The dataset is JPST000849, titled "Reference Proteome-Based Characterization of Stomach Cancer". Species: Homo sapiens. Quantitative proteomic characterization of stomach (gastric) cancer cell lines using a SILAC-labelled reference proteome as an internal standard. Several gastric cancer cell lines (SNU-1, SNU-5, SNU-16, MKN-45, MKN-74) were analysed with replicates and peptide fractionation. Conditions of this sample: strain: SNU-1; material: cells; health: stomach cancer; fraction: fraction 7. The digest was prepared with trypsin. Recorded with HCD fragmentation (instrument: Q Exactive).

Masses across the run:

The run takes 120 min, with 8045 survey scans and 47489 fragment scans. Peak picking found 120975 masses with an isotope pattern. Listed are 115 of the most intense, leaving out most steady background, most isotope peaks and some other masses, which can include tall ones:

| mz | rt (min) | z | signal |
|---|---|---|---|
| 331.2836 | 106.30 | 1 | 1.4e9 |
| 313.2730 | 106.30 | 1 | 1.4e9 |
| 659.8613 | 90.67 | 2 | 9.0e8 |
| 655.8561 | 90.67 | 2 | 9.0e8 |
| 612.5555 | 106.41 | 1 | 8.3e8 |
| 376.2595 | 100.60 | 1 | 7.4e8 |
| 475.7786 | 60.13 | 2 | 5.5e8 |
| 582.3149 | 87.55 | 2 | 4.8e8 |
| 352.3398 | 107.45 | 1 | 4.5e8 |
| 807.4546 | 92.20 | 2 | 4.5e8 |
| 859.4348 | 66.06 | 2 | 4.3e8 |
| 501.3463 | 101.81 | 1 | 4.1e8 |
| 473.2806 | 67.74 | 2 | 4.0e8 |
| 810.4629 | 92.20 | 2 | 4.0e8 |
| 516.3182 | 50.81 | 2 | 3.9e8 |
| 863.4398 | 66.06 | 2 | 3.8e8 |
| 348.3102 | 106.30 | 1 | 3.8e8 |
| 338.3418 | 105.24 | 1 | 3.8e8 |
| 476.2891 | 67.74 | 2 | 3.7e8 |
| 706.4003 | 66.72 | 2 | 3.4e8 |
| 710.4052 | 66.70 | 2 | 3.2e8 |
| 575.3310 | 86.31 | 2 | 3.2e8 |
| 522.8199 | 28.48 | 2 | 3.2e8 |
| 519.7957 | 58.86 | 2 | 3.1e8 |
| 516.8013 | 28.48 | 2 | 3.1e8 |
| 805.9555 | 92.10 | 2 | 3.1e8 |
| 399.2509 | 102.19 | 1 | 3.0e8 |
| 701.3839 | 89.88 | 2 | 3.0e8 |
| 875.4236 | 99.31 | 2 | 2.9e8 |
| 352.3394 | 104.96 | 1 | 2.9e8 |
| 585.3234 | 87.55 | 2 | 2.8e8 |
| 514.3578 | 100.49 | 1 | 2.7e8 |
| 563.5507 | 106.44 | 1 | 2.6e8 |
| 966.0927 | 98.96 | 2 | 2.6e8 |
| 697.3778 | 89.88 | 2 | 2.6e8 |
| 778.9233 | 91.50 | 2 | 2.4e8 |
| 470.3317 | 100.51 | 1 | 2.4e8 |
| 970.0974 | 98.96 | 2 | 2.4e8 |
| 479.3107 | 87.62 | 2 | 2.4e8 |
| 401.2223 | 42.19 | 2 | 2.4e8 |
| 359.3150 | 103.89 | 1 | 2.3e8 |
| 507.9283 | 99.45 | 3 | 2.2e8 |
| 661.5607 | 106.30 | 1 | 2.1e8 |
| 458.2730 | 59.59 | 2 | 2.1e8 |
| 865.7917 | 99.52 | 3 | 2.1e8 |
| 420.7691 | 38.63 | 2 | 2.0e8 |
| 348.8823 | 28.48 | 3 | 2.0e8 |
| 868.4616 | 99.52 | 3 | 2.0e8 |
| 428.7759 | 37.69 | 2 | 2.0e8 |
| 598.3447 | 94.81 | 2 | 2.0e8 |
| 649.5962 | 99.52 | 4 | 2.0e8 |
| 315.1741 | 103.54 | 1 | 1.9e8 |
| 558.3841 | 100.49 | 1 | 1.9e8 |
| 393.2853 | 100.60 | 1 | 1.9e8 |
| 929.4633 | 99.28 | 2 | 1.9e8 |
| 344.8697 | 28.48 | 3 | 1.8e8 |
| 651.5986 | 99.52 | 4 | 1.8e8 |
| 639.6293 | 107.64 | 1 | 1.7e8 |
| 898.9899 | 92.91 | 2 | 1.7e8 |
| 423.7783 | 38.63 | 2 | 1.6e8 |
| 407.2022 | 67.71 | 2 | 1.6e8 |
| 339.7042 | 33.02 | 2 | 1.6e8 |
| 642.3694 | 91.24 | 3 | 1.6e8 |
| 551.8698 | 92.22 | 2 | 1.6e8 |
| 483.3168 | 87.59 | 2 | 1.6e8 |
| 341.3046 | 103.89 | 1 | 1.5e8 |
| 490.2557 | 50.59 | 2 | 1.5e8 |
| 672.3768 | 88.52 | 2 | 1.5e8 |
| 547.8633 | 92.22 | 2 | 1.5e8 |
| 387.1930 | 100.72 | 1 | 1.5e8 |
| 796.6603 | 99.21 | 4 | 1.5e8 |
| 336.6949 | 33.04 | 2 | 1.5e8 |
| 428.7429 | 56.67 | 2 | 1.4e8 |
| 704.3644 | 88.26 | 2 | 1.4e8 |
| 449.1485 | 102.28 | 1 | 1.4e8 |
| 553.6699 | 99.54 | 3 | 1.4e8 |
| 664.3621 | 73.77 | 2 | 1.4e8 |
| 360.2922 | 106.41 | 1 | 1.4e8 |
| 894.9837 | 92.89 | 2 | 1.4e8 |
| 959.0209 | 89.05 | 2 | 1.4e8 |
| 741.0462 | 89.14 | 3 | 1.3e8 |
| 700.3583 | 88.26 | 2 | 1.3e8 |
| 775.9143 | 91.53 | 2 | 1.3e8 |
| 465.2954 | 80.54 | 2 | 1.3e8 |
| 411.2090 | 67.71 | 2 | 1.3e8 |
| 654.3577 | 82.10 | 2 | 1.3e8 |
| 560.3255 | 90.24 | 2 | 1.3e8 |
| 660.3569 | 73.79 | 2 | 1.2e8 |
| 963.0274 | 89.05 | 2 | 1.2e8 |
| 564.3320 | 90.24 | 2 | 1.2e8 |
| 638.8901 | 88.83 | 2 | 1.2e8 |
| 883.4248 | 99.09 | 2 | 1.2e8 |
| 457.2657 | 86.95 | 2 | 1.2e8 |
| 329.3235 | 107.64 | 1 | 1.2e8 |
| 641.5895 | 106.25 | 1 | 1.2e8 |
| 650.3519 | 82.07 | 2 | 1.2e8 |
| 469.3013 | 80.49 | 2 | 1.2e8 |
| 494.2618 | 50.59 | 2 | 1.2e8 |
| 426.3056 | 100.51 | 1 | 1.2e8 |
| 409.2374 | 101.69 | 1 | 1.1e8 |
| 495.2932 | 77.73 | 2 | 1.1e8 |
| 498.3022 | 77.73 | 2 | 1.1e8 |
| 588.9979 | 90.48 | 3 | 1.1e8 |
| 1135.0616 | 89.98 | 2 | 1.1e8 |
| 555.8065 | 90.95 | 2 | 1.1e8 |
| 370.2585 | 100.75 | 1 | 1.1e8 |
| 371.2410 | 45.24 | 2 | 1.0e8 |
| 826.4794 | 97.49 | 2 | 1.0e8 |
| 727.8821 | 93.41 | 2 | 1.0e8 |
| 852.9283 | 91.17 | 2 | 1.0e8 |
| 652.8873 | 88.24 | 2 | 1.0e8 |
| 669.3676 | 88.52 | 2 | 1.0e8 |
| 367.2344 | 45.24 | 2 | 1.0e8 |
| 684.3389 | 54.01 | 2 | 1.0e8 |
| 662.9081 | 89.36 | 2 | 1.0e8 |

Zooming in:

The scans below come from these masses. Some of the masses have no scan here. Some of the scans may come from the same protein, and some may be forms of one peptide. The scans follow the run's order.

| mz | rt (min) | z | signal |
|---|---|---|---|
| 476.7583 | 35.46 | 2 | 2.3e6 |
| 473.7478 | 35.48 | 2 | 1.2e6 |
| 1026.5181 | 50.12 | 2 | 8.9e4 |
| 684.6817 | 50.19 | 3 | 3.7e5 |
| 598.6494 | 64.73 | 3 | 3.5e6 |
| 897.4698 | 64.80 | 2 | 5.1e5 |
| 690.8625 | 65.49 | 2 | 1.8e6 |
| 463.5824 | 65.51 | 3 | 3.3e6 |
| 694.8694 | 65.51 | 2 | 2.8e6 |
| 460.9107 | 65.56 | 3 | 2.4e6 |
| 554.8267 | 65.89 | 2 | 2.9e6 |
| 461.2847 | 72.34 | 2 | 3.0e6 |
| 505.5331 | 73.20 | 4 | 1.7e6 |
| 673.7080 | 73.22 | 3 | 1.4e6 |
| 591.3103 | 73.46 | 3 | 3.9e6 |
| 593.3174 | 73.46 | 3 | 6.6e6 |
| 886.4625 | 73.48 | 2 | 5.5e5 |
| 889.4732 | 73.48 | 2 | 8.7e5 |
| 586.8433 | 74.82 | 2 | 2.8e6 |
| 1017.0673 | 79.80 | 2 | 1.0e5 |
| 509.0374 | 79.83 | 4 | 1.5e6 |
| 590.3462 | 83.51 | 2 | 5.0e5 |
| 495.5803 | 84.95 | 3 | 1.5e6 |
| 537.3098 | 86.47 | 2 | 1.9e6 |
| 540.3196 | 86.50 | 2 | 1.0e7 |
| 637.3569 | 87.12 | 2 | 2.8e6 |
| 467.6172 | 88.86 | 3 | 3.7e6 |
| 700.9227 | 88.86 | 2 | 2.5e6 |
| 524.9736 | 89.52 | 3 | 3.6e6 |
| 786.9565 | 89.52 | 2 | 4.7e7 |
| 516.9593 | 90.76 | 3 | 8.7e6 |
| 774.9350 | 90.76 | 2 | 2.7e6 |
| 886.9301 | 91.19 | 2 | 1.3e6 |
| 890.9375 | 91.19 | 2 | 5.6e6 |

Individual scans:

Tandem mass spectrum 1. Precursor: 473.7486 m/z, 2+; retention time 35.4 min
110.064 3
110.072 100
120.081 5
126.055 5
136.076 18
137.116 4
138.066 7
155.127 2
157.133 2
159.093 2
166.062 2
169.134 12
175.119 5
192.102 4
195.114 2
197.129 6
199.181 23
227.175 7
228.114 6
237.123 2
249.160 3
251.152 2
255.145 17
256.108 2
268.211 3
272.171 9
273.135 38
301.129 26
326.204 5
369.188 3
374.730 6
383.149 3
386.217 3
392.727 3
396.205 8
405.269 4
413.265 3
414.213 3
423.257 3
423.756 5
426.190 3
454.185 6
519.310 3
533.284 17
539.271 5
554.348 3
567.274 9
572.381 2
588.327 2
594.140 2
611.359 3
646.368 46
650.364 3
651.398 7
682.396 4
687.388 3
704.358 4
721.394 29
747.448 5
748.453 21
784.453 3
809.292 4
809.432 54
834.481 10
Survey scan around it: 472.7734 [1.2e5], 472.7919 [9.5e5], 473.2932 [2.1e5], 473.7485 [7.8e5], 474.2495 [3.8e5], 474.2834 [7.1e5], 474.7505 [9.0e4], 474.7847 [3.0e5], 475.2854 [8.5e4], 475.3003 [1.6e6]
Leading candidate: HYIFNPR - very strong, 99%
From: UDP-glucose:glycoprotein glucosyltransferase 1 (UGGT1, Q9NYU2)
Labelled peaks: imm. H = 110.07 | y6 = 809.43 | y5 = 646.37 | a2 = 273.14 | b2 = 301.13 | imm. Y = 136.08 | y4 = 533.28 | y2-NH3 = 255.15 | y2 = 272.17 | b3-H2O = 396.21 | y1 = 175.12 | imm. F = 120.08 | y3-NH3 = 369.19 | y3 = 386.22 | b3 = 414.21

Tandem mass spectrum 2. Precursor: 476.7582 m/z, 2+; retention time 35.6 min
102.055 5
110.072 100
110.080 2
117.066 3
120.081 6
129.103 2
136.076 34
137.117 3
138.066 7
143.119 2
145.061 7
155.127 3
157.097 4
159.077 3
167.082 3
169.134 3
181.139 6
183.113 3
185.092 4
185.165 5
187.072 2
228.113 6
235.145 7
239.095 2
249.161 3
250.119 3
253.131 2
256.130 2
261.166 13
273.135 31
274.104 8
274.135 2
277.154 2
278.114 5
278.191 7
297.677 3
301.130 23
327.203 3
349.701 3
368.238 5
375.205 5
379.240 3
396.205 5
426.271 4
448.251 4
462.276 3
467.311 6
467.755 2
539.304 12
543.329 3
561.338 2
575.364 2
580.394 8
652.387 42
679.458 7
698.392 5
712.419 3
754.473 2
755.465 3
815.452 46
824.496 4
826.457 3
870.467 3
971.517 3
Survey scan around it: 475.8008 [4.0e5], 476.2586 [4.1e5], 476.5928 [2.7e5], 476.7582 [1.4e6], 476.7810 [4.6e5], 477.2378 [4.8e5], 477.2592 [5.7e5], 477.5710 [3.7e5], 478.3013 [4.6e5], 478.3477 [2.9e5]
Against scan 1, the neutral mass is about 6.02 Da heavier. Recurring here: scan 1's b2. Moved by the same mass: that scan's y1 to 181.14, y2 to 278.19, y4 to 539.30, y5 to 652.39, y6 to 815.45.
Leading candidate: HYIFNPR[Label:13C(6)] - very strong, 99%
From: UDP-glucose:glycoprotein glucosyltransferase 1 (UGGT1, Q9NYU2)
Labelled peaks: imm. H = 110.07 | y6 = 815.45 | y5 = 652.39 | imm. Y = 136.08 | a2 = 273.14 | b2 = 301.13 | y2-NH3 = 261.17 | y4 = 539.30 | y2 = 278.19 | imm. F = 120.08 | y1 = 181.14 | y3-NH3 = 375.21 | b3-H2O = 396.21 | internal-YI-CO = 249.16 | precursor-H2O^2 = 467.76 | internal-YI = 277.15

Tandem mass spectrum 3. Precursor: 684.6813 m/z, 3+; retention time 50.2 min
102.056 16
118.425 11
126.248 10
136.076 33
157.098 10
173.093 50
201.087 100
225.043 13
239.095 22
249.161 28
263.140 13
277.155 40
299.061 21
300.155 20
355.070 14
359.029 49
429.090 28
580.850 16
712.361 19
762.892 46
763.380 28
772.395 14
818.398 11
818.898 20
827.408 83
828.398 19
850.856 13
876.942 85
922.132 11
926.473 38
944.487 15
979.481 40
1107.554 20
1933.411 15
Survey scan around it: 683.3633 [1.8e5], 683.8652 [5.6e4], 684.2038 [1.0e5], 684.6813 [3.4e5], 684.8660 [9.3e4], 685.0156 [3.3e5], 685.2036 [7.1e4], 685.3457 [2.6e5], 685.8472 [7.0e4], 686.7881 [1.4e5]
Leading candidate: AEVVETTQVYTEEETR[Label:13C(6)]R[Label:13C(6)] - strong, 90%
From: Plectin (PLEC, Q15149)
Labelled peaks: b2 = 201.09 | y14^2 = 876.94 | y13^2 = 827.41 | a2 = 173.09 | y12^2 = 762.89 | y15^2 = 926.47 | imm. Y = 136.08 | b3 = 300.16 | y13-NH3^2 = 818.90 | y11^2 = 712.36 | imm. E = 102.06 | internal-VY = 263.14 | y13-H2O^2 = 818.40

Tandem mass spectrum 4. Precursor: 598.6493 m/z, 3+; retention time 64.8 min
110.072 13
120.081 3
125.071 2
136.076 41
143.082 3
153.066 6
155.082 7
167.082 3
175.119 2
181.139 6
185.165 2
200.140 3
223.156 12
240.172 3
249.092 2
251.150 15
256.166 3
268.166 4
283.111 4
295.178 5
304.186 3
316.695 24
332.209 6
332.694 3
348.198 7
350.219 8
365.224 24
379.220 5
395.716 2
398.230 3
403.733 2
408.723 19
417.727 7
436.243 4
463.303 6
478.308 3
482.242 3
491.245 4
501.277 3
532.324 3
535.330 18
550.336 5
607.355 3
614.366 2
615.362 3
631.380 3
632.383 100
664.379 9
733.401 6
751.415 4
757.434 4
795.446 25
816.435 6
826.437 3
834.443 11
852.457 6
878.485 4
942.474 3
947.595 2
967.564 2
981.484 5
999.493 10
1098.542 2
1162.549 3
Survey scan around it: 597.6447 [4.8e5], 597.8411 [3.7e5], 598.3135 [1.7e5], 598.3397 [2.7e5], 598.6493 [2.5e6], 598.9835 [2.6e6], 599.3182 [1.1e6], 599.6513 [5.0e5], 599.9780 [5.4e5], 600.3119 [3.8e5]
Leading candidate: HIVLSGGSTM[Oxidation]YPGLPSR[Label:13C(6)] - very strong, 99%
From: Actin-related protein 2 (ACTR2, P61160)
Labelled peaks: y6 = 632.38 | imm. Y = 136.08 | y7 = 795.45 | y3 = 365.22 | y6^2 = 316.70 | y5 = 535.33 | b2 = 251.15 | imm. H = 110.07 | a2 = 223.16 | b9-H2O = 834.44 | b10 = 999.49 | b7 = 664.38 | b3 = 350.22 | y3-NH3 = 348.20 | b9-H2O^2 = 417.73 | internal-PG = 155.08 | b3-H2O = 332.21 | b4 = 463.30 | b8-H2O = 733.40 | y1 = 181.14 | b9 = 852.46 | b10-H2O = 981.48 | b6-H2O^2 = 295.18 | b5 = 550.34 | y8-CH4SO = 878.49 | internal-PGL = 268.17 | b10-H2O^2 = 491.25 | b8 = 751.42 | y6-NH3 = 615.36 | y8 = 942.47 | b7^2 = 332.69 | b6 = 607.36 | b5-H2O = 532.32 | y4 = 478.31 | y7^2 = 398.23 | b11 = 1162.55 | y14^3 = 482.24 | internal-TM[Oxidation] = 249.09 | y6-H2O = 614.37

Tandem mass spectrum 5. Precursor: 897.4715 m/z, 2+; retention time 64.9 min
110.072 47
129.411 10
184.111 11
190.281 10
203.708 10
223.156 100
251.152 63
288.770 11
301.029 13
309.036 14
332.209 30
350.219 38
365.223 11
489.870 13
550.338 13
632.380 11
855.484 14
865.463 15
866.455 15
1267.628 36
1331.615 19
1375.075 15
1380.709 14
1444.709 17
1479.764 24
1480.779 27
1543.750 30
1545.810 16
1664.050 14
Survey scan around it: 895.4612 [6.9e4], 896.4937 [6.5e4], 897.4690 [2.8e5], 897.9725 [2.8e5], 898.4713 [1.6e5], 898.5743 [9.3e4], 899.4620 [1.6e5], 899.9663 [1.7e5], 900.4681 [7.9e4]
Same neutral mass as scan 4, at another charge and at about the same time. Recurring here: scan 4's b2, b3, b5, y3 and y6.
Leading candidate: HIVLSGGSTM[Oxidation]YPGLPSR[Label:13C(6)] - strong, 90%
From: Actin-related protein 2 (ACTR2, P61160)
Labelled peaks: a2 = 223.16 | b2 = 251.15 | imm. H = 110.07 | b3 = 350.22 | y13-CH4SO = 1267.63 | b3-H2O = 332.21 | y13 = 1331.62 | y14 = 1444.71 | precursor-CH4SO^2 = 865.46 | b5 = 550.34 | y6 = 632.38 | y3 = 365.22

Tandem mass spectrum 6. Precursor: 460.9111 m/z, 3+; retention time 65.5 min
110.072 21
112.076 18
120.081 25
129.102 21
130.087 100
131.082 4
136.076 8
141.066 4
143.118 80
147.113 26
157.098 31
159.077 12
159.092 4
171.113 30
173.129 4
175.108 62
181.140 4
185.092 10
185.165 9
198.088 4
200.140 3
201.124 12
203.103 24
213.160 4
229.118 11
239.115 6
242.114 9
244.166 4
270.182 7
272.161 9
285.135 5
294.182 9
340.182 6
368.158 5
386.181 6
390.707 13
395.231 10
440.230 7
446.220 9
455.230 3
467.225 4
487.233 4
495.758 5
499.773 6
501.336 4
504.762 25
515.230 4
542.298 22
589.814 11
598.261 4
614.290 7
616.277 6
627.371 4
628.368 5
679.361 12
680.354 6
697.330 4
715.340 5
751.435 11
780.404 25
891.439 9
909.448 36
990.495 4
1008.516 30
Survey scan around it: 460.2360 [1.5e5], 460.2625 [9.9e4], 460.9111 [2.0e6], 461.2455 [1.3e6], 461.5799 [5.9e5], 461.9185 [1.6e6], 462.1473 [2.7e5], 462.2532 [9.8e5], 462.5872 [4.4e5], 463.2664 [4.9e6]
Leading candidate: TTGIVETHFTFK - very strong, 99%
From: Guanine nucleotide-binding protein G(i) subunit alpha-3 (GNAI3, P08754) (or a close relative)
Labelled peaks: y1-NH3 = 130.09 | internal-GI-CO = 143.12 | a2 = 175.11 | y7 = 909.45 | internal-GI = 171.11 | y8 = 1008.52 | y1 = 147.11 | y6 = 780.40 | y8^2 = 504.76 | imm. F = 120.08 | b2 = 203.10 | y4 = 542.30 | imm. H = 110.07 | y1-H2O = 129.10 | y6^2 = 390.71 | y5 = 679.36 | internal-VE-CO = 201.12 | internal-TG = 159.08 | internal-VE = 229.12 | y10^2 = 589.81 | y3 = 395.23 | b2-H2O = 185.09 | internal-TGI = 272.16 | y7-H2O^2 = 446.22 | y2 = 294.18 | internal-IV-CO = 185.17 | y7-H2O = 891.44 | b3-H2O = 242.11 | internal-GIV = 270.18 | internal-TH = 239.12 | internal-THF = 386.18 | y5^2 = 340.18 | internal-ETH = 368.16 | y8-H2O^2 = 495.76 | internal-HF = 285.14 | internal-THFT = 487.23 | internal-IV = 213.16 | internal-TG-H2O = 141.07 | internal-ETHF = 515.23 | internal-VETH = 467.23 | internal-TG-CO = 131.08 | y7^2 = 455.23

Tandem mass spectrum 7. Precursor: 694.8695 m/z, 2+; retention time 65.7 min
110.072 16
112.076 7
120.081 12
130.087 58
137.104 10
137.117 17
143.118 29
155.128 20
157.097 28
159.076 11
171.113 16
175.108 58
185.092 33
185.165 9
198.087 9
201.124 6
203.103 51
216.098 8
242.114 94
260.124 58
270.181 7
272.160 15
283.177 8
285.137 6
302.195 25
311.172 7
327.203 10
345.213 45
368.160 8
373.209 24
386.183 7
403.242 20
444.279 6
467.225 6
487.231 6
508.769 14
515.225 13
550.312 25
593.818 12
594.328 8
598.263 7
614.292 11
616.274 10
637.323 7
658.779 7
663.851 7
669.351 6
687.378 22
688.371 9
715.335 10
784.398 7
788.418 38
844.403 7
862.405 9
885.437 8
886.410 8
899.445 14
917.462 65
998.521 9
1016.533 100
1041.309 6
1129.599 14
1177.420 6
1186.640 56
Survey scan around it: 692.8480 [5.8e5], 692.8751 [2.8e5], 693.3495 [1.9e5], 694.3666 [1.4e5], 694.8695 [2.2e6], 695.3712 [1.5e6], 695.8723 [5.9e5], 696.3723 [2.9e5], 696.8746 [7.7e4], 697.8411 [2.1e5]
Against scan 6, this peptide measures about 8.01 Da heavier. Shared peaks include that scan's b2. Moved by the same mass: that scan's y1 to 155.13, y2 to 302.20, y3 to 403.24, y4 to 550.31, y6 to 788.42.
Leading candidate: TTGIVETHFTFK[Label:13C(6)15N(2)] - very strong, 99%
From: Guanine nucleotide-binding protein G(i) subunit alpha-3 (GNAI3, P08754) (or a close relative)
Labelled peaks: y8 = 1016.53 | b3-H2O = 242.11 | y7 = 917.46 | b3 = 260.12 | a2 = 175.11 | y10 = 1186.64 | b2 = 203.10 | a4 = 345.21 | y6 = 788.42 | b2-H2O = 185.09 | internal-GI-CO = 143.12 | y2 = 302.20 | y4 = 550.31 | b4 = 373.21 | y1 = 155.13 | y3 = 403.24 | y1-H2O = 137.12 | internal-GI = 171.11 | imm. H = 110.07 | internal-TGI = 272.16 | y7-H2O = 899.45 | y8^2 = 508.77 | internal-ETHF = 515.23 | y10^2 = 593.82 | imm. F = 120.08 | internal-TG = 159.08 | y8-H2O = 998.52 | internal-ETH = 368.16 | internal-THF = 386.18 | internal-GIV = 270.18 | internal-VETH = 467.23 | internal-HF = 285.14 | internal-THFT = 487.23

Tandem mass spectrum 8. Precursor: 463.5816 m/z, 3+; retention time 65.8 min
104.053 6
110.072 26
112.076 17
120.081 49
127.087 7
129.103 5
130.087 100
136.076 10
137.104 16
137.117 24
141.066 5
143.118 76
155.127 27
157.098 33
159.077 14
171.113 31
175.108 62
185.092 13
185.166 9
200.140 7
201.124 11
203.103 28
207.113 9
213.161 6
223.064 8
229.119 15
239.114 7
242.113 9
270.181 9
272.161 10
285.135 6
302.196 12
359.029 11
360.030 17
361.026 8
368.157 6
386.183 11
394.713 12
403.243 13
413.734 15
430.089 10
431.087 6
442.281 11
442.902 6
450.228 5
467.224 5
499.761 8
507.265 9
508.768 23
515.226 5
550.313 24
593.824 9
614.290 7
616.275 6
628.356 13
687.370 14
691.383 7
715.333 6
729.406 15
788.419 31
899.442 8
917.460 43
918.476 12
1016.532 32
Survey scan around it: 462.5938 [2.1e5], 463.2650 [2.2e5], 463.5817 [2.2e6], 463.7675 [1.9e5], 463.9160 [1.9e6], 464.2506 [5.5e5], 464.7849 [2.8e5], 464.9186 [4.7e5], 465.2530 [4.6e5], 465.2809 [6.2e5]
The same neutral mass as scan 7, in a different charge state and at about the same time. Shared peaks include scan 7's y2, y3, y4, y6, y7, y8, y8^2 and y10^2.
Leading candidate: TTGIVETHFTFK[Label:13C(6)15N(2)] - very strong, 99%
From: Guanine nucleotide-binding protein G(i) subunit alpha-3 (GNAI3, P08754) (or a close relative)
Labelled peaks: internal-GI-CO = 143.12 | a2 = 175.11 | imm. F = 120.08 | y7 = 917.46 | y8 = 1016.53 | y6 = 788.42 | internal-GI = 171.11 | b2 = 203.10 | y1 = 155.13 | imm. H = 110.07 | y1-H2O = 137.12 | y4 = 550.31 | y8^2 = 508.77 | internal-VE = 229.12 | y5 = 687.37 | internal-TG = 159.08 | b2-H2O = 185.09 | y3 = 403.24 | y6^2 = 394.71 | y2 = 302.20 | internal-THF = 386.18 | internal-VE-CO = 201.12 | internal-TGI = 272.16 | b3-H2O = 242.11 | y10^2 = 593.82 | internal-GIV = 270.18 | internal-IV-CO = 185.17 | y7-H2O = 899.44 | y8-H2O^2 = 499.76 | internal-TH = 239.11 | internal-IV = 213.16 | internal-ETH = 368.16 | internal-HF = 285.14 | internal-TG-H2O = 141.07 | y7-H2O^2 = 450.23 | internal-ETHF = 515.23 | internal-VETH = 467.22

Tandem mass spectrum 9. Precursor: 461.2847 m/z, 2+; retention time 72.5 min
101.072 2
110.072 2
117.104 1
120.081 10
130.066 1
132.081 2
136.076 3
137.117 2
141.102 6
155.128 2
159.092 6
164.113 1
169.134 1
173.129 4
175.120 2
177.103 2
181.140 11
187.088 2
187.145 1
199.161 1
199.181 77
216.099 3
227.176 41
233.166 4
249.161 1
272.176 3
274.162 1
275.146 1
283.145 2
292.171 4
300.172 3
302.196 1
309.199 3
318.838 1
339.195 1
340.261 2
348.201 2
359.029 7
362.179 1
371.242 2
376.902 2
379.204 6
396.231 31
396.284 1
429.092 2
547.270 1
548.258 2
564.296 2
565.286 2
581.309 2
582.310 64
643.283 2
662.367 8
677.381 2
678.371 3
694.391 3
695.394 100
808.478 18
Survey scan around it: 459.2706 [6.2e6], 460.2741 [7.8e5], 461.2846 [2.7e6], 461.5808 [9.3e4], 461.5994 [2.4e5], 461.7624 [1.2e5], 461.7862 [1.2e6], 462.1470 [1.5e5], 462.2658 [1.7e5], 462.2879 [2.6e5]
Leading candidate: LLLWSQR[Label:13C(6)] - very strong, 99%
From: Plectin (PLEC, Q15149)
Labelled peaks: y5 = 695.39 | a2 = 199.18 | y4 = 582.31 | b2 = 227.18 | y3 = 396.23 | y6 = 808.48 | y1 = 181.14 | imm. W = 159.09 | y3-NH3 = 379.20 | y2-NH3 = 292.17 | internal-LW-CO = 272.18 | internal-LW = 300.17 | y5-NH3 = 678.37 | y2 = 309.20 | internal-SQ = 216.10 | b3 = 340.26 | y4-NH3 = 565.29 | y4-H2O = 564.30 | y5^2 = 348.20 | y5-H2O = 677.38 | y4-NH3^2 = 283.15 | imm. Q = 101.07 | y1-NH3 = 164.11 | y5-H2O^2 = 339.20

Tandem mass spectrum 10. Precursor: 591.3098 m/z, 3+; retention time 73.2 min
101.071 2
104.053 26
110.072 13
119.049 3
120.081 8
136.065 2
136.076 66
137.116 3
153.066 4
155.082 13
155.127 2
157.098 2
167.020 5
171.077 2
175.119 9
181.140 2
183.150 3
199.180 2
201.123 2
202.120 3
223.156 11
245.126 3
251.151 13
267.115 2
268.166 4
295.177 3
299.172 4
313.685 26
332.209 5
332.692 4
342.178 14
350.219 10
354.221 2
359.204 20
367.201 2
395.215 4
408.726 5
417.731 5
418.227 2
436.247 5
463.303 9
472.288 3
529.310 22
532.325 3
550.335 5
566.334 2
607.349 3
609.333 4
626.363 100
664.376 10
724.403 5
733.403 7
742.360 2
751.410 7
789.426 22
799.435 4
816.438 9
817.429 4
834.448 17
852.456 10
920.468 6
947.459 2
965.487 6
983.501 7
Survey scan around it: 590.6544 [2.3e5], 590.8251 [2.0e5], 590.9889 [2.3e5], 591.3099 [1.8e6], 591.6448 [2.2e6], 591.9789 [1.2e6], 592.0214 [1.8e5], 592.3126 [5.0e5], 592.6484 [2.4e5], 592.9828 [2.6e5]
Relative to scan 4, the neutral mass is about 22.02 Da lighter. Recurring here: that scan's b2, b3, b4, b5, b7, b7^2, b8 and b9. Moved by the same mass: scan 4's y8 to 920.47.
Leading candidate: HIVLSGGSTMYPGLPSR - very strong, 99%
From: Actin-related protein 2 (ACTR2, P61160)
Labelled peaks: y6 = 626.36 | imm. Y = 136.08 | y6^2 = 313.69 | imm. M = 104.05 | y5 = 529.31 | y7 = 789.43 | y3 = 359.20 | b9-H2O = 834.45 | y3-NH3 = 342.18 | imm. H = 110.07 | internal-PG = 155.08 | b2 = 251.15 | a2 = 223.16 | b9 = 852.46 | b7 = 664.38 | b3 = 350.22 | b4 = 463.30 | y1 = 175.12 | b10 = 983.50 | b8-H2O = 733.40 | b8 = 751.41 | b10-H2O = 965.49 | y8 = 920.47 | b9-H2O^2 = 417.73 | b5 = 550.34 | b3-H2O = 332.21 | internal-PGL = 268.17 | y6-NH3 = 609.33 | b7^2 = 332.69 | y7^2 = 395.22 | y4 = 472.29 | b6-H2O^2 = 295.18 | y2-NH3 = 245.13 | b5-H2O = 532.33 | internal-LS = 201.12 | b8-H2O^2 = 367.20

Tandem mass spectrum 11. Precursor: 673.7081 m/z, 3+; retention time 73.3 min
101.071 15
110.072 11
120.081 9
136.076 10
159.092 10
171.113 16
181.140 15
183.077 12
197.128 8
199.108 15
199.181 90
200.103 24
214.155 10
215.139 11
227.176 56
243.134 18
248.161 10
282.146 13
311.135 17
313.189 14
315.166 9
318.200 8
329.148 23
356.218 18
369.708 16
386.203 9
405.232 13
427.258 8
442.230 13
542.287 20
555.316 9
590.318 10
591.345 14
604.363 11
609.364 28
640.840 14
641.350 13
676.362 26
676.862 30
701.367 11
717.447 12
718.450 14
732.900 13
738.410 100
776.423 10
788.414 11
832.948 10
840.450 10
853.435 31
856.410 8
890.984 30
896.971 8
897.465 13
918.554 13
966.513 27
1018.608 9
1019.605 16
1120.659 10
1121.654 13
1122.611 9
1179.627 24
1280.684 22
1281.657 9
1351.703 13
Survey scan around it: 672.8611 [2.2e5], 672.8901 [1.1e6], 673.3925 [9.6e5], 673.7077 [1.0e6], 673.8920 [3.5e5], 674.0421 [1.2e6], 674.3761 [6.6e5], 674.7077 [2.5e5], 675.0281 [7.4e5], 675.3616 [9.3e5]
Leading candidate: LLEAQIATGGVIDPVHSHR[Label:13C(6)] - very strong, 99%
From: Plectin (PLEC, Q15149) (or a close relative)
Labelled peaks: y6 = 738.41 | a2 = 199.18 | b2 = 227.18 | y7 = 853.44 | y13^2+i = 676.86 | y8 = 966.51 | y13^2 = 676.36 | y11 = 1179.63 | internal-AQ = 200.10 | internal-EAQ = 329.15 | y12 = 1280.68 | y4 = 542.29 | b3 = 356.22 | internal-LE = 243.13 | internal-EAQ-H2O = 311.14 | y6^2 = 369.71 | y1 = 181.14 | imm. Q = 101.07 | y12^2 = 640.84 | internal-AQI = 313.19 | y17^2+i = 897.47 | y14^2 = 732.90 | y13 = 1351.70 | y5 = 641.35 | internal-LEAQ = 442.23 | y3 = 405.23 | imm. H = 110.07 | internal-LE-CO = 215.14 | y15-NH3^2 = 788.41 | y11^2 = 590.32 | internal-TGGV = 315.17 | y10 = 1122.61 | b5 = 555.32 | y2 = 318.20 | y17^2 = 896.97 | b4 = 427.26 | internal-PV = 197.13

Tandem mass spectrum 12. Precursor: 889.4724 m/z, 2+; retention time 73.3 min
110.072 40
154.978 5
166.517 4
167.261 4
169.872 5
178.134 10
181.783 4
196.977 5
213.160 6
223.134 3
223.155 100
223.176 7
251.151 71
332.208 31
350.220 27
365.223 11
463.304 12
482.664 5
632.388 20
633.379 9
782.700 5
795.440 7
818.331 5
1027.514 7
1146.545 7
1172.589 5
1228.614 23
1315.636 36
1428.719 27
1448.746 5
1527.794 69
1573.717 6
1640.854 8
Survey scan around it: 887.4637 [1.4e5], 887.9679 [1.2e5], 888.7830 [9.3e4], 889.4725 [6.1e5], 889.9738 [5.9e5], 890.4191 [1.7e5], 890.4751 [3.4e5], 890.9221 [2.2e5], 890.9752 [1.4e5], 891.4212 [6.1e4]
Relative to scan 10, the neutral mass is about 6.02 Da heavier. The peaks in common include that scan's b2, b3 and b4. Shifted by that mass: that scan's y3 to 365.22, y6 to 632.39, y7 to 795.44.
Leading candidate: HIVLSGGSTMYPGLPSR[Label:13C(6)] - very strong, 99%
From: Actin-related protein 2 (ACTR2, P61160)
Labelled peaks: a2 = 223.16 | b2 = 251.15 | y15 = 1527.79 | imm. H = 110.07 | y13 = 1315.64 | b3-H2O = 332.21 | b3 = 350.22 | y14 = 1428.72 | y12 = 1228.61 | y6 = 632.39 | b4 = 463.30 | y3 = 365.22 | y16 = 1640.85 | b11 = 1146.55 | y7 = 795.44 | y9 = 1027.51 | internal-IV = 213.16

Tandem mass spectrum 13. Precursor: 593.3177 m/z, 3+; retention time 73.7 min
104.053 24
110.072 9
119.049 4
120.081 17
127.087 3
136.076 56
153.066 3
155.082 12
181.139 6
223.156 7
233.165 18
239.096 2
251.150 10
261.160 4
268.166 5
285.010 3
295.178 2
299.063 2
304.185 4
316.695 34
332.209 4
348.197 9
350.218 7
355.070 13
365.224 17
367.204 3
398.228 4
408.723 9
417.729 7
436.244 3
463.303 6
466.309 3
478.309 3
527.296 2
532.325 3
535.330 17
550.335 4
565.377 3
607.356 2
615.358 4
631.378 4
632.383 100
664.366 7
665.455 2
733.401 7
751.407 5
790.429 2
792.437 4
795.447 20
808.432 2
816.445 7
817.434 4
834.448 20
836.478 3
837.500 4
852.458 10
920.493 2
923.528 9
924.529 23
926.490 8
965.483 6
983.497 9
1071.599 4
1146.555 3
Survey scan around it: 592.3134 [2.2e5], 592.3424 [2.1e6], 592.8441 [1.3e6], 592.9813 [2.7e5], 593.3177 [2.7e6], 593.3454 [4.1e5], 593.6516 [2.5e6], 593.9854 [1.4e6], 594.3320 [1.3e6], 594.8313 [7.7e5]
Same neutral mass as scan 12, in a different charge state and at about the same time. The peaks in common include scan 12's b2, b3, b4, b11, y3, y6 and y7.
Leading candidate: HIVLSGGSTMYPGLPSR[Label:13C(6)] - very strong, 99%
From: Actin-related protein 2 (ACTR2, P61160)
Labelled peaks: y6 = 632.38 | imm. Y = 136.08 | y6^2 = 316.70 | imm. M = 104.05 | b9-H2O = 834.45 | y7 = 795.45 | y3 = 365.22 | y5 = 535.33 | internal-PG = 155.08 | b2 = 251.15 | b9 = 852.46 | b10 = 983.50 | imm. H = 110.07 | y3-NH3 = 348.20 | y8 = 926.49 | b9-H2O^2 = 417.73 | b3 = 350.22 | b8-H2O = 733.40 | a2 = 223.16 | b4 = 463.30 | y1 = 181.14 | b10-H2O = 965.48 | y5^2 = 268.17 | b8 = 751.41 | y6-NH3 = 615.36 | b3-H2O = 332.21 | b5 = 550.34 | b6^2 = 304.19 | y7^2 = 398.23 | b8-H2O^2 = 367.20 | y4 = 478.31 | b11 = 1146.56 | internal-PG-CO = 127.09 | b5-H2O = 532.33 | b6 = 607.36 | b6-H2O^2 = 295.18

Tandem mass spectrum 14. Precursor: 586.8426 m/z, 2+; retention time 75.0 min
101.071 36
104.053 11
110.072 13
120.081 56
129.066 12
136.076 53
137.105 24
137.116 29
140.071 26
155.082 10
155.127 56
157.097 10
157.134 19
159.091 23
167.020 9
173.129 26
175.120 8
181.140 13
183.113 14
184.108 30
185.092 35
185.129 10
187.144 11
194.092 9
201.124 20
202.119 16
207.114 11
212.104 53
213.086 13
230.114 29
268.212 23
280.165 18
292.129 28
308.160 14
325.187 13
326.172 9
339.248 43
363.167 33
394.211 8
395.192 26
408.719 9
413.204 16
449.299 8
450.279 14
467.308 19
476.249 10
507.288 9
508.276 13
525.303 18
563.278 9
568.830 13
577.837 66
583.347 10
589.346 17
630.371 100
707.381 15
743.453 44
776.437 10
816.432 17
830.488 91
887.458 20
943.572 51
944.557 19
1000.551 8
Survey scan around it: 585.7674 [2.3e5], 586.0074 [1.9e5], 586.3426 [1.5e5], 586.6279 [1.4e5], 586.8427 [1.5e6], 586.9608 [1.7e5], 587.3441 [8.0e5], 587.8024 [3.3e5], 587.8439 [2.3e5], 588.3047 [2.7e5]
Leading candidate: QTLSIYQALK[Label:13C(6)15N(2)] - very strong, 99%
From: Plectin (PLEC, Q15149)
Labelled peaks: y5 = 630.37 | y7 = 830.49 | precursor-H2O^2 = 577.84 | y1 = 155.13 | b2-H2O = 212.10 | imm. Y = 136.08 | y8 = 943.57 | y6 = 743.45 | y3 = 339.25 | a1 = 101.07 | internal-YQA = 363.17 | b2 = 230.11 | y1-H2O = 137.12 | internal-YQ = 292.13 | internal-LS-CO = 173.13 | y2 = 268.21 | internal-LS = 201.12 | b8-H2O = 887.46 | internal-AL-CO = 157.13 | y4 = 467.31 | b5-H2O = 525.30 | b7-H2O = 816.43 | b4-NH3 = 413.20 | a2 = 202.12 | y4-NH3 = 450.28 | internal-LS-H2O = 183.11 | b2-NH3 = 213.09 | b3-H2O = 325.19 | internal-AL = 185.13 | internal-IYQA = 476.25 | b3-NH3 = 326.17 | b9-H2O = 1000.55 | y4-H2O = 449.30

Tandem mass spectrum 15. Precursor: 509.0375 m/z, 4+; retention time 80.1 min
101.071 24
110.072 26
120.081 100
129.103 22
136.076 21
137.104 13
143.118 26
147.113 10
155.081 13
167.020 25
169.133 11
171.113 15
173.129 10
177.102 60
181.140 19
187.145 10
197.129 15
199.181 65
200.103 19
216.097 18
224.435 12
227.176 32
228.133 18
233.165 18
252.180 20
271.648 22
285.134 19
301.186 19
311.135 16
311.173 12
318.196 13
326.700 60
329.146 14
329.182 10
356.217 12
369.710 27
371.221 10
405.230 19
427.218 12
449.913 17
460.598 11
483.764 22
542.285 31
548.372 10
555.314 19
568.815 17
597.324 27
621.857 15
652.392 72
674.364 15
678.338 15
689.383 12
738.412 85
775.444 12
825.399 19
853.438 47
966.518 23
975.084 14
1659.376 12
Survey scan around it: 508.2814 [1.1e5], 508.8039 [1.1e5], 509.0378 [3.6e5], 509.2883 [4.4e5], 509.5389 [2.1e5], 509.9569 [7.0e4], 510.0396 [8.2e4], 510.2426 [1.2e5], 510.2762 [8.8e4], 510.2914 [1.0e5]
Leading candidate: LLEAQIATGGIIDPVHSHR[Label:13C(6)] - very strong, 99%
From: Plectin (PLEC, Q15149) (or a close relative)
Labelled peaks: y6 = 738.41 | a2 = 199.18 | y7 = 853.44 | b2 = 227.18 | y4 = 542.29 | y11^2 = 597.32 | y6^2 = 369.71 | imm. H = 110.07 | imm. Q = 101.07 | y8 = 966.52 | y4^2 = 271.65 | y8^2 = 483.76 | y3 = 405.23 | y1 = 181.14 | b5 = 555.31 | internal-TGG = 216.10 | internal-GGI = 228.13 | y10^2 = 568.82 | internal-EAQ-H2O = 311.14 | y13-H2O^2 = 674.36 | internal-EAQ = 329.15 | y2 = 318.20 | b3 = 356.22 | y7^2 = 427.22 | internal-TGGI = 329.18

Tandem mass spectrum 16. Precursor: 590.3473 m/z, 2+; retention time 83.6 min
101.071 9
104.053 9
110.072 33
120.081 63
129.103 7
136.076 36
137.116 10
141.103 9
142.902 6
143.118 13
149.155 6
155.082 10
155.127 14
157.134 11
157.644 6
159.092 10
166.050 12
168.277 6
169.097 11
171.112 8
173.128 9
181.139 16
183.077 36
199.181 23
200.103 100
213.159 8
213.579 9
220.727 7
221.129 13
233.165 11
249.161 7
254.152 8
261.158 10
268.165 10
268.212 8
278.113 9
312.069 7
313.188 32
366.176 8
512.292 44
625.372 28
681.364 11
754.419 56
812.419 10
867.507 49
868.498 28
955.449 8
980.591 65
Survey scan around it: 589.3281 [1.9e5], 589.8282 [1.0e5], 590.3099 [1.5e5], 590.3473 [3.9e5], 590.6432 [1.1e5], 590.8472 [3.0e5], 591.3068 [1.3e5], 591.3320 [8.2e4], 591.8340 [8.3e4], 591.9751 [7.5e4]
Leading candidate: AQLLELPYAR[Label:13C(6)] - very strong, 99%
From: Serpin B9 (SERPINB9, P50453)
Labelled peaks: b2 = 200.10 | y8 = 980.59 | y6 = 754.42 | y7 = 867.51 | y4 = 512.29 | imm. Y = 136.08 | b2-NH3 = 183.08 | b3 = 313.19 | y5 = 625.37 | y1 = 181.14 | imm. Q = 101.07

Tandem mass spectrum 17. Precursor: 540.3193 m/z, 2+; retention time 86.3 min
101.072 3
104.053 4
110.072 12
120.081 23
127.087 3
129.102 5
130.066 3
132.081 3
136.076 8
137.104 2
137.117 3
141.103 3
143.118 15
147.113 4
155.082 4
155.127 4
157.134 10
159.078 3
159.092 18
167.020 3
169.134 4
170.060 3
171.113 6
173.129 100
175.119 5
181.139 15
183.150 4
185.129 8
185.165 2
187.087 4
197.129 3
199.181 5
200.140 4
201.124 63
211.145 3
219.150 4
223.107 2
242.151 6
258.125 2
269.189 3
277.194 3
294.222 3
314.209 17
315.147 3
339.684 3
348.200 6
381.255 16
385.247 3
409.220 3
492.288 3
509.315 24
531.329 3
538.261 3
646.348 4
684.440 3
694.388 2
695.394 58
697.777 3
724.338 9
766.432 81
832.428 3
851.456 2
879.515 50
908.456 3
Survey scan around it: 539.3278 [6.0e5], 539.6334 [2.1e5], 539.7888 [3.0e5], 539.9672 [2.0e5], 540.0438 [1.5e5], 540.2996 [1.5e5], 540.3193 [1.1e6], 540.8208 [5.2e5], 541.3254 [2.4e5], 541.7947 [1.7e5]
Leading candidate: SLLAWQSLR[Label:13C(6)] - very strong, 99%
From: Plectin (PLEC, Q15149)
Labelled peaks: a2 = 173.13 | y6 = 766.43 | b2 = 201.12 | y5 = 695.39 | y7 = 879.52 | y4 = 509.32 | imm. W = 159.09 | b3 = 314.21 | y3 = 381.26 | y1 = 181.14 | internal-LA-CO = 157.13 | internal-LA = 185.13 | y5^2 = 348.20 | imm. Q = 101.07 | y4-NH3 = 492.29 | y2 = 294.22 | b4 = 385.25 | internal-WQ = 315.15 | y5-NH3^2 = 339.68 | y2-NH3 = 277.19 | internal-AW = 258.13

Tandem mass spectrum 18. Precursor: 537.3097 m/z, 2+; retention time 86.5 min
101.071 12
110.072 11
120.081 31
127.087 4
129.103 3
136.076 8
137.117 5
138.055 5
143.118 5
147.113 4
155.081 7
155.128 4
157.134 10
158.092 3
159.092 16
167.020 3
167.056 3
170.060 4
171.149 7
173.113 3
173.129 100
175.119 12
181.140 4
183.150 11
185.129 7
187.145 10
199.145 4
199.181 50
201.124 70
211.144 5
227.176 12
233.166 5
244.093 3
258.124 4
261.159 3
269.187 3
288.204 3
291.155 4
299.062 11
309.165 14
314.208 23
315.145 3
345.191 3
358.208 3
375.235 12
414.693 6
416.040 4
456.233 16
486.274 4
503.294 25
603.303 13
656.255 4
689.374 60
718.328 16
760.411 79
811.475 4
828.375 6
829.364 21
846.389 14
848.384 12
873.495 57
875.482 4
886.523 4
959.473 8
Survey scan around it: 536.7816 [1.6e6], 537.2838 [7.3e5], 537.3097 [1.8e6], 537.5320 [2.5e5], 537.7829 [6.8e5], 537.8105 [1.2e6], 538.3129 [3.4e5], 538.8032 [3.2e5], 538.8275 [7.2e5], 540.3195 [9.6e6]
Against scan 17, this peptide measures about 6.02 Da lighter. The peaks in common include that scan's b2 and b3. Shifted by that mass: that scan's y1 to 175.12, y2 to 288.20, y3 to 375.24, y4 to 503.29, y5 to 689.37.
Leading candidate: SLLAWQSLR - very strong, 99%
From: Plectin (PLEC, Q15149)
Labelled peaks: a2 = 173.13 | y6 = 760.41 | b2 = 201.12 | y5 = 689.37 | y7 = 873.50 | internal-LL-CO = 199.18 | y4 = 503.29 | b3 = 314.21 | imm. W = 159.09 | y3 = 375.24 | imm. Q = 101.07 | internal-LL = 227.18 | y1 = 175.12 | internal-LA-CO = 157.13 | internal-LA = 185.13 | internal-AW = 258.12 | y5^2 = 345.19 | y2 = 288.20 | internal-WQ = 315.15 | y1-NH3 = 158.09 | y3-NH3 = 358.21

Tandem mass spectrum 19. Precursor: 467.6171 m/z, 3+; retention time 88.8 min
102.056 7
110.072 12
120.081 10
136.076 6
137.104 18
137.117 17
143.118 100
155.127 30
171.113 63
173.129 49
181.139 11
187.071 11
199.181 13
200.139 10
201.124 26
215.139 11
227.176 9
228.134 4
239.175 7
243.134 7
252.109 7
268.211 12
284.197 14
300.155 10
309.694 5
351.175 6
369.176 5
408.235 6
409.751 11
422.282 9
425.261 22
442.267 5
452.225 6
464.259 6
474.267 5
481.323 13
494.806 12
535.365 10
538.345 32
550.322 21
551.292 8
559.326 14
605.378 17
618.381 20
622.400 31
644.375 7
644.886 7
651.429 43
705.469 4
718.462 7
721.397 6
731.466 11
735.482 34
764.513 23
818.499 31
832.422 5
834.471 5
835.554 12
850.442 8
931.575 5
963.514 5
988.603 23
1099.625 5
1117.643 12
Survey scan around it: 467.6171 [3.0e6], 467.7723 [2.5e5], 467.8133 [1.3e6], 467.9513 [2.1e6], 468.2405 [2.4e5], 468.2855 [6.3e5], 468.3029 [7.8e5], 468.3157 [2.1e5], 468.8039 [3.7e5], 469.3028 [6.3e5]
Leading candidate: LGIEGLSLHNVLK[Label:13C(6)15N(2)] - very strong, 99%
From: UDP-glucose:glycoprotein glucosyltransferase 1 (UGGT1, Q9NYU2)
Labelled peaks: a2 = 143.12 | b2 = 171.11 | internal-LS-CO = 173.13 | y7 = 818.50 | y1 = 155.13 | internal-LS = 201.12 | y9 = 988.60 | y10-H2O^2 = 550.32 | y5 = 618.38 | y1-H2O = 137.12 | y10^2 = 559.33 | b3 = 284.20 | y4 = 481.32 | y9^2 = 494.81 | y2 = 268.21 | imm. H = 110.07 | y10 = 1117.64 | internal-IE-CO = 215.14 | y6 = 731.47 | y7^2 = 409.75 | internal-EG = 187.07 | internal-GIE = 300.16 | imm. E = 102.06 | y12^2 = 644.38 | internal-HN = 252.11 | internal-IE = 243.13 | internal-HNV = 351.18 | internal-SLHN = 452.23 | internal-LHNV = 464.26 | y5^2 = 309.69 | y10-H2O = 1099.63 | y8 = 931.58

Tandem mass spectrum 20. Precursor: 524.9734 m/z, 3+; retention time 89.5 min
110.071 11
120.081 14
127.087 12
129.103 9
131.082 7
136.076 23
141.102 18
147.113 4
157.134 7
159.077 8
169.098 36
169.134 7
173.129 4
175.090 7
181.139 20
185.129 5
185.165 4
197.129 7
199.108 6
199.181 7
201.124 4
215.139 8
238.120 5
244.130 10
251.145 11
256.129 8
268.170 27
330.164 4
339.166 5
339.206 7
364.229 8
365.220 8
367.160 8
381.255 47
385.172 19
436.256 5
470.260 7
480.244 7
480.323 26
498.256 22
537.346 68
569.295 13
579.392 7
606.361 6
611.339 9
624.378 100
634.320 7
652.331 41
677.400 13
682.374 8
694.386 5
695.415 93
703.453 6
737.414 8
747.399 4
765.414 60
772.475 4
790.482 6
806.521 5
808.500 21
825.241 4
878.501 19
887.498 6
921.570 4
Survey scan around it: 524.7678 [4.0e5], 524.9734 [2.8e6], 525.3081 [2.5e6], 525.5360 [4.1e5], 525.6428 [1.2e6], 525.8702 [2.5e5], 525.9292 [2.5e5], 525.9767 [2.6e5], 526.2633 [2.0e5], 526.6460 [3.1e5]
Leading candidate: APVPASELLASGVLSR[Label:13C(6)] - very strong, 99%
From: Plectin (PLEC, Q15149)
Labelled peaks: y6 = 624.38 | y7 = 695.42 | y5 = 537.35 | b8 = 765.41 | y3 = 381.26 | b7 = 652.33 | b2 = 169.10 | y4 = 480.32 | internal-PASEL = 498.26 | y8 = 808.50 | y1 = 181.14 | internal-PASE = 385.17 | b9 = 878.50 | a2 = 141.10 | y7-H2O = 677.40 | y2-NH3 = 251.15 | internal-SGV = 244.13 | internal-PASELL = 611.34 | internal-PAS = 256.13 | y3-NH3 = 364.23 | b4 = 365.22 | internal-AS = 159.08 | b7-H2O = 634.32 | internal-PV = 197.13 | internal-LA-CO = 157.13 | internal-AS-CO = 131.08 | internal-PV-CO = 169.13 | y7-H2O^2 = 339.21 | y8-H2O = 790.48 | b5 = 436.26 | internal-PAS-H2O = 238.12 | internal-LA = 185.13 | internal-LS = 201.12 | internal-LS-CO = 173.13 | b8-H2O = 747.40 | internal-SEL = 330.16

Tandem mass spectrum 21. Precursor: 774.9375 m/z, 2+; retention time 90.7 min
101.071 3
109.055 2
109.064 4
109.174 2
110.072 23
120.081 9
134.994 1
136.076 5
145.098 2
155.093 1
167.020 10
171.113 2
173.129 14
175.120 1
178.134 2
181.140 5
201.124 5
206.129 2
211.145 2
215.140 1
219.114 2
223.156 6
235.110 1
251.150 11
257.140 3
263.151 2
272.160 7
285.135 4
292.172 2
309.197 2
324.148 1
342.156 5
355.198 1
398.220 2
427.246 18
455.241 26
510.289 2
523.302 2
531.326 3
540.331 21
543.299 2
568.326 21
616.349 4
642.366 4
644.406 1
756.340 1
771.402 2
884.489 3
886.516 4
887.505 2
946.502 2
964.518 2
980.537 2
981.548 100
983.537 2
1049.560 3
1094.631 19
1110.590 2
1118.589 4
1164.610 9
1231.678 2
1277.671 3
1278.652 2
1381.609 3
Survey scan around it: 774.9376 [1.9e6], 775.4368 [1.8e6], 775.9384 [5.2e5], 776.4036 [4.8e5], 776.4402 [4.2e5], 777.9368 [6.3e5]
Leading candidate: LGFHLPLEVAYQR[Label:13C(6)] - very strong, 99%
From: Plectin (PLEC, Q15149)
Labelled peaks: y8 = 981.55 | b4 = 455.24 | imm. H = 110.07 | b5 = 568.33 | a5 = 540.33 | y9 = 1094.63 | a4 = 427.25 | internal-HL = 251.15 | imm. F = 120.08 | internal-HL-CO = 223.16 | y1 = 181.14 | internal-GFH = 342.16 | imm. Y = 136.08 | y5 = 642.37 | internal-FH = 285.14 | y10^2 = 616.35 | imm. Q = 101.07 | internal-FH-CO = 257.14 | y7 = 884.49 | y10 = 1231.68 | y8-NH3 = 964.52 | y4 = 543.30 | y6 = 771.40 | internal-FHL = 398.22 | internal-LP = 211.15 | y2-NH3 = 292.17 | y2 = 309.20 | b2 = 171.11 | internal-AY = 235.11

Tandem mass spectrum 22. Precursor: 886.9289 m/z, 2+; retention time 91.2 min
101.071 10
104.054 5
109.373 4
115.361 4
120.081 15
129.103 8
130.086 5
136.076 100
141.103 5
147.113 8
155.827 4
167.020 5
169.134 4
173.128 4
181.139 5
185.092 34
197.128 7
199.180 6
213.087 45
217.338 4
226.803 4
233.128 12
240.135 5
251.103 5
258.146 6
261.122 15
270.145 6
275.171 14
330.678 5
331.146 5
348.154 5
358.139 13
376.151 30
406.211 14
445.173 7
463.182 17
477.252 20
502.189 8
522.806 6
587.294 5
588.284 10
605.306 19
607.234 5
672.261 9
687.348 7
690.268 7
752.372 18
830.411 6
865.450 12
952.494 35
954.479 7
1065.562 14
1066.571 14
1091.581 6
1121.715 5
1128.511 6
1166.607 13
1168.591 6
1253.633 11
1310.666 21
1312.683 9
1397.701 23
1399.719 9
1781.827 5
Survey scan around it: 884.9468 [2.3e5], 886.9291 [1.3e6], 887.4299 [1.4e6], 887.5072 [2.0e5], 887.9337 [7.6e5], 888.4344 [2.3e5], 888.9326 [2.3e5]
Leading candidate: DPYSGSTISLFQAMQK - very strong, 99%
From: Plectin (PLEC, Q15149)
Labelled peaks: imm. Y = 136.08 | b2 = 213.09 | y8 = 952.49 | a2 = 185.09 | b3 = 376.15 | y13 = 1397.70 | y12 = 1310.67 | y4 = 477.25 | y5 = 605.31 | y6 = 752.37 | b4 = 463.18 | imm. F = 120.08 | internal-PY = 261.12 | y3 = 406.21 | y9+i = 1066.57 | y9 = 1065.56 | y2 = 275.17 | b3-H2O = 358.14 | y10 = 1166.61 | internal-PY-CO = 233.13 | y7 = 865.45 | y11 = 1253.63 | y5-NH3 = 588.28 | imm. Q = 101.07 | b5-H2O = 502.19 | y1 = 147.11 | y1-H2O = 129.10 | b4-H2O = 445.17 | b7-H2O = 690.27 | y2-NH3 = 258.15 | b6 = 607.23 | a3 = 348.15 | internal-YS = 251.10 | imm. M = 104.05 | y1-NH3 = 130.09

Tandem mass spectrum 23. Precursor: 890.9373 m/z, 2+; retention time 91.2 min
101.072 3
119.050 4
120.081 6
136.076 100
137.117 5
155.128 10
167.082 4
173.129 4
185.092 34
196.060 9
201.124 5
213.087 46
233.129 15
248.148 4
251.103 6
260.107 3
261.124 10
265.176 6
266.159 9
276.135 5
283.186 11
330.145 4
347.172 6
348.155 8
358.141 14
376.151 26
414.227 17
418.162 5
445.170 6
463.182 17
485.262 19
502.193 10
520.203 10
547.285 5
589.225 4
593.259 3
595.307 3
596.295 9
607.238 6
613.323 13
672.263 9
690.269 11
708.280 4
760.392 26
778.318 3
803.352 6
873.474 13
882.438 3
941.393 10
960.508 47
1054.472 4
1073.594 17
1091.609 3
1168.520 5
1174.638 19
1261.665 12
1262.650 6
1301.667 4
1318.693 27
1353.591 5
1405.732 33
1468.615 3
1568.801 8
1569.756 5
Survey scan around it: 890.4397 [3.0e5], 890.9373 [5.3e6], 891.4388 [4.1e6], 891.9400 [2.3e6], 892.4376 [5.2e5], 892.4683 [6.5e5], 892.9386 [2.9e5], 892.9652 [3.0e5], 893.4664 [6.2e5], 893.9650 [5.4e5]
Against scan 22, the neutral mass is about 8.02 Da heavier. Recurring here: that scan's b2, b3, b4 and b6. Moved by the same mass: scan 22's y1 to 155.13, y2 to 283.19, y3 to 414.23, y4 to 485.26, y5 to 613.32.
Leading candidate: DPYSGSTISLFQAMQK[Label:13C(6)15N(2)] - very strong, 99%
From: Plectin (PLEC, Q15149)
Labelled peaks: imm. Y = 136.08 | y8 = 960.51 | b2 = 213.09 | a2 = 185.09 | y13 = 1405.73 | y12 = 1318.69 | b3 = 376.15 | y6 = 760.39 | y10 = 1174.64 | y4 = 485.26 | y9 = 1073.59 | y3 = 414.23 | b4 = 463.18 | internal-PY-CO = 233.13 | b3-H2O = 358.14 | y5 = 613.32 | y7 = 873.47 | y11 = 1261.67 | y2 = 283.19 | b7-H2O = 690.27 | b5 = 520.20 | y1 = 155.13 | internal-PY = 261.12 | b5-H2O = 502.19 | y5-NH3 = 596.30 | y2-NH3 = 266.16 | y14 = 1568.80 | a3 = 348.16 | internal-YS = 251.10 | b6 = 607.24 | imm. F = 120.08 | b4-H2O = 445.17 | y2-H2O = 265.18 | internal-FQA = 347.17 | b8-H2O = 803.35 | internal-FQ = 276.14 | y1-H2O = 137.12 | internal-IS = 201.12 | b7 = 708.28 | internal-IS-CO = 173.13 | b6-H2O = 589.23 | y12-NH3 = 1301.67 | internal-PYSGST = 593.26 | imm. Q = 101.07 | internal-MQ = 260.11

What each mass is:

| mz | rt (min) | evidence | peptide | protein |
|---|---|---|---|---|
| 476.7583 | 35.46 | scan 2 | HYIFNPR[Label:13C(6)] | UGGT1 |
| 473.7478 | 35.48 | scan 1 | HYIFNPR | UGGT1 |
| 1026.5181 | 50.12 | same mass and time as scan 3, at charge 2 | AEVVETTQVYTEEETR[Label:13C(6)]R[Label:13C(6)] | PLEC |
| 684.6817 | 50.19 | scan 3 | AEVVETTQVYTEEETR[Label:13C(6)]R[Label:13C(6)] | PLEC |
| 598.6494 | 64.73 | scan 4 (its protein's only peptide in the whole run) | HIVLSGGSTM[Oxidation]YPGLPSR[Label:13C(6)] | ACTR2 (rests on one peptide) |
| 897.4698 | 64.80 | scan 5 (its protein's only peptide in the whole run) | HIVLSGGSTM[Oxidation]YPGLPSR[Label:13C(6)] | ACTR2 (rests on one peptide) |
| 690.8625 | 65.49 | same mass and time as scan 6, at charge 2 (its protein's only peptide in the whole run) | TTGIVETHFTFK | GNAI3 (or a close relative) (rests on one peptide) |
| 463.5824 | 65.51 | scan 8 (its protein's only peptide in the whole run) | TTGIVETHFTFK[Label:13C(6)15N(2)] | GNAI3 (or a close relative) (rests on one peptide) |
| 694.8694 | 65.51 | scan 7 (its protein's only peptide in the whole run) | TTGIVETHFTFK[Label:13C(6)15N(2)] | GNAI3 (or a close relative) (rests on one peptide) |
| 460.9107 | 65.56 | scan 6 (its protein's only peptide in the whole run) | TTGIVETHFTFK | GNAI3 (or a close relative) (rests on one peptide) |
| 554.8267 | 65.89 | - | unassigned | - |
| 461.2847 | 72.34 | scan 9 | LLLWSQR[Label:13C(6)] | PLEC |
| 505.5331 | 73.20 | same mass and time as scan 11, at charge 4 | LLEAQIATGGVIDPVHSHR[Label:13C(6)] | PLEC (or a close relative) |
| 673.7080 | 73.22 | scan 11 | LLEAQIATGGVIDPVHSHR[Label:13C(6)] | PLEC (or a close relative) |
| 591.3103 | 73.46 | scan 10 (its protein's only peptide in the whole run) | HIVLSGGSTMYPGLPSR | ACTR2 (rests on one peptide) |
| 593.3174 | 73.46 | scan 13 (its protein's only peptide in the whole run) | HIVLSGGSTMYPGLPSR[Label:13C(6)] | ACTR2 (rests on one peptide) |
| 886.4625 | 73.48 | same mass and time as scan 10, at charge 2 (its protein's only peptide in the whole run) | HIVLSGGSTMYPGLPSR | ACTR2 (rests on one peptide) |
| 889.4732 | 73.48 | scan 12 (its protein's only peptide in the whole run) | HIVLSGGSTMYPGLPSR[Label:13C(6)] | ACTR2 (rests on one peptide) |
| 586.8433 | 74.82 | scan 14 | QTLSIYQALK[Label:13C(6)15N(2)] | PLEC |
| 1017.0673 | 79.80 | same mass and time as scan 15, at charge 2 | LLEAQIATGGIIDPVHSHR[Label:13C(6)] | PLEC (or a close relative) |
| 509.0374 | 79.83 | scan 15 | LLEAQIATGGIIDPVHSHR[Label:13C(6)] | PLEC (or a close relative) |
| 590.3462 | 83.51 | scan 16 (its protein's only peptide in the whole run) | AQLLELPYAR[Label:13C(6)] | SERPINB9 (rests on one peptide) |
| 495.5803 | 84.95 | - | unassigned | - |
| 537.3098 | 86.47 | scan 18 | SLLAWQSLR | PLEC |
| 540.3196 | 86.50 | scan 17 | SLLAWQSLR[Label:13C(6)] | PLEC |
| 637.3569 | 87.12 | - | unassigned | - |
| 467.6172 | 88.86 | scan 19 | LGIEGLSLHNVLK[Label:13C(6)15N(2)] | UGGT1 |
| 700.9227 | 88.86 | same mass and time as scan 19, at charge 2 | LGIEGLSLHNVLK[Label:13C(6)15N(2)] | UGGT1 |
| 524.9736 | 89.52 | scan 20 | APVPASELLASGVLSR[Label:13C(6)] | PLEC |
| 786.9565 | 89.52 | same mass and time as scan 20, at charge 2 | APVPASELLASGVLSR[Label:13C(6)] | PLEC |
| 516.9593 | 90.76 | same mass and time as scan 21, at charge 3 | LGFHLPLEVAYQR[Label:13C(6)] | PLEC |
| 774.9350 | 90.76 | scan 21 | LGFHLPLEVAYQR[Label:13C(6)] | PLEC |
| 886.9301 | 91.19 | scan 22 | DPYSGSTISLFQAMQK | PLEC |
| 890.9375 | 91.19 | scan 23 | DPYSGSTISLFQAMQK[Label:13C(6)15N(2)] | PLEC |

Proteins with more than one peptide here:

- Scans 1, 2 and 19: 2 peptides of UDP-glucose:glycoprotein glucosyltransferase 1 (UGGT1, Q9NYU2). These scans cover residues 229-235 and 427-439 of its 1555 residues.
- Scans 3, 9, 11, 14, 15, 17, 18, 20, 21, 22 and 23: 9 peptides of Plectin (PLEC, Q15149). These scans cover residues 301-307, 1029-1037, 2942-2960, 3447-3462, 3575-3590, 3601-3619, 3686-3702, 3839-3848 and 3951-3963 of its 4684 residues. 2 of the peptides could also come from a close relative.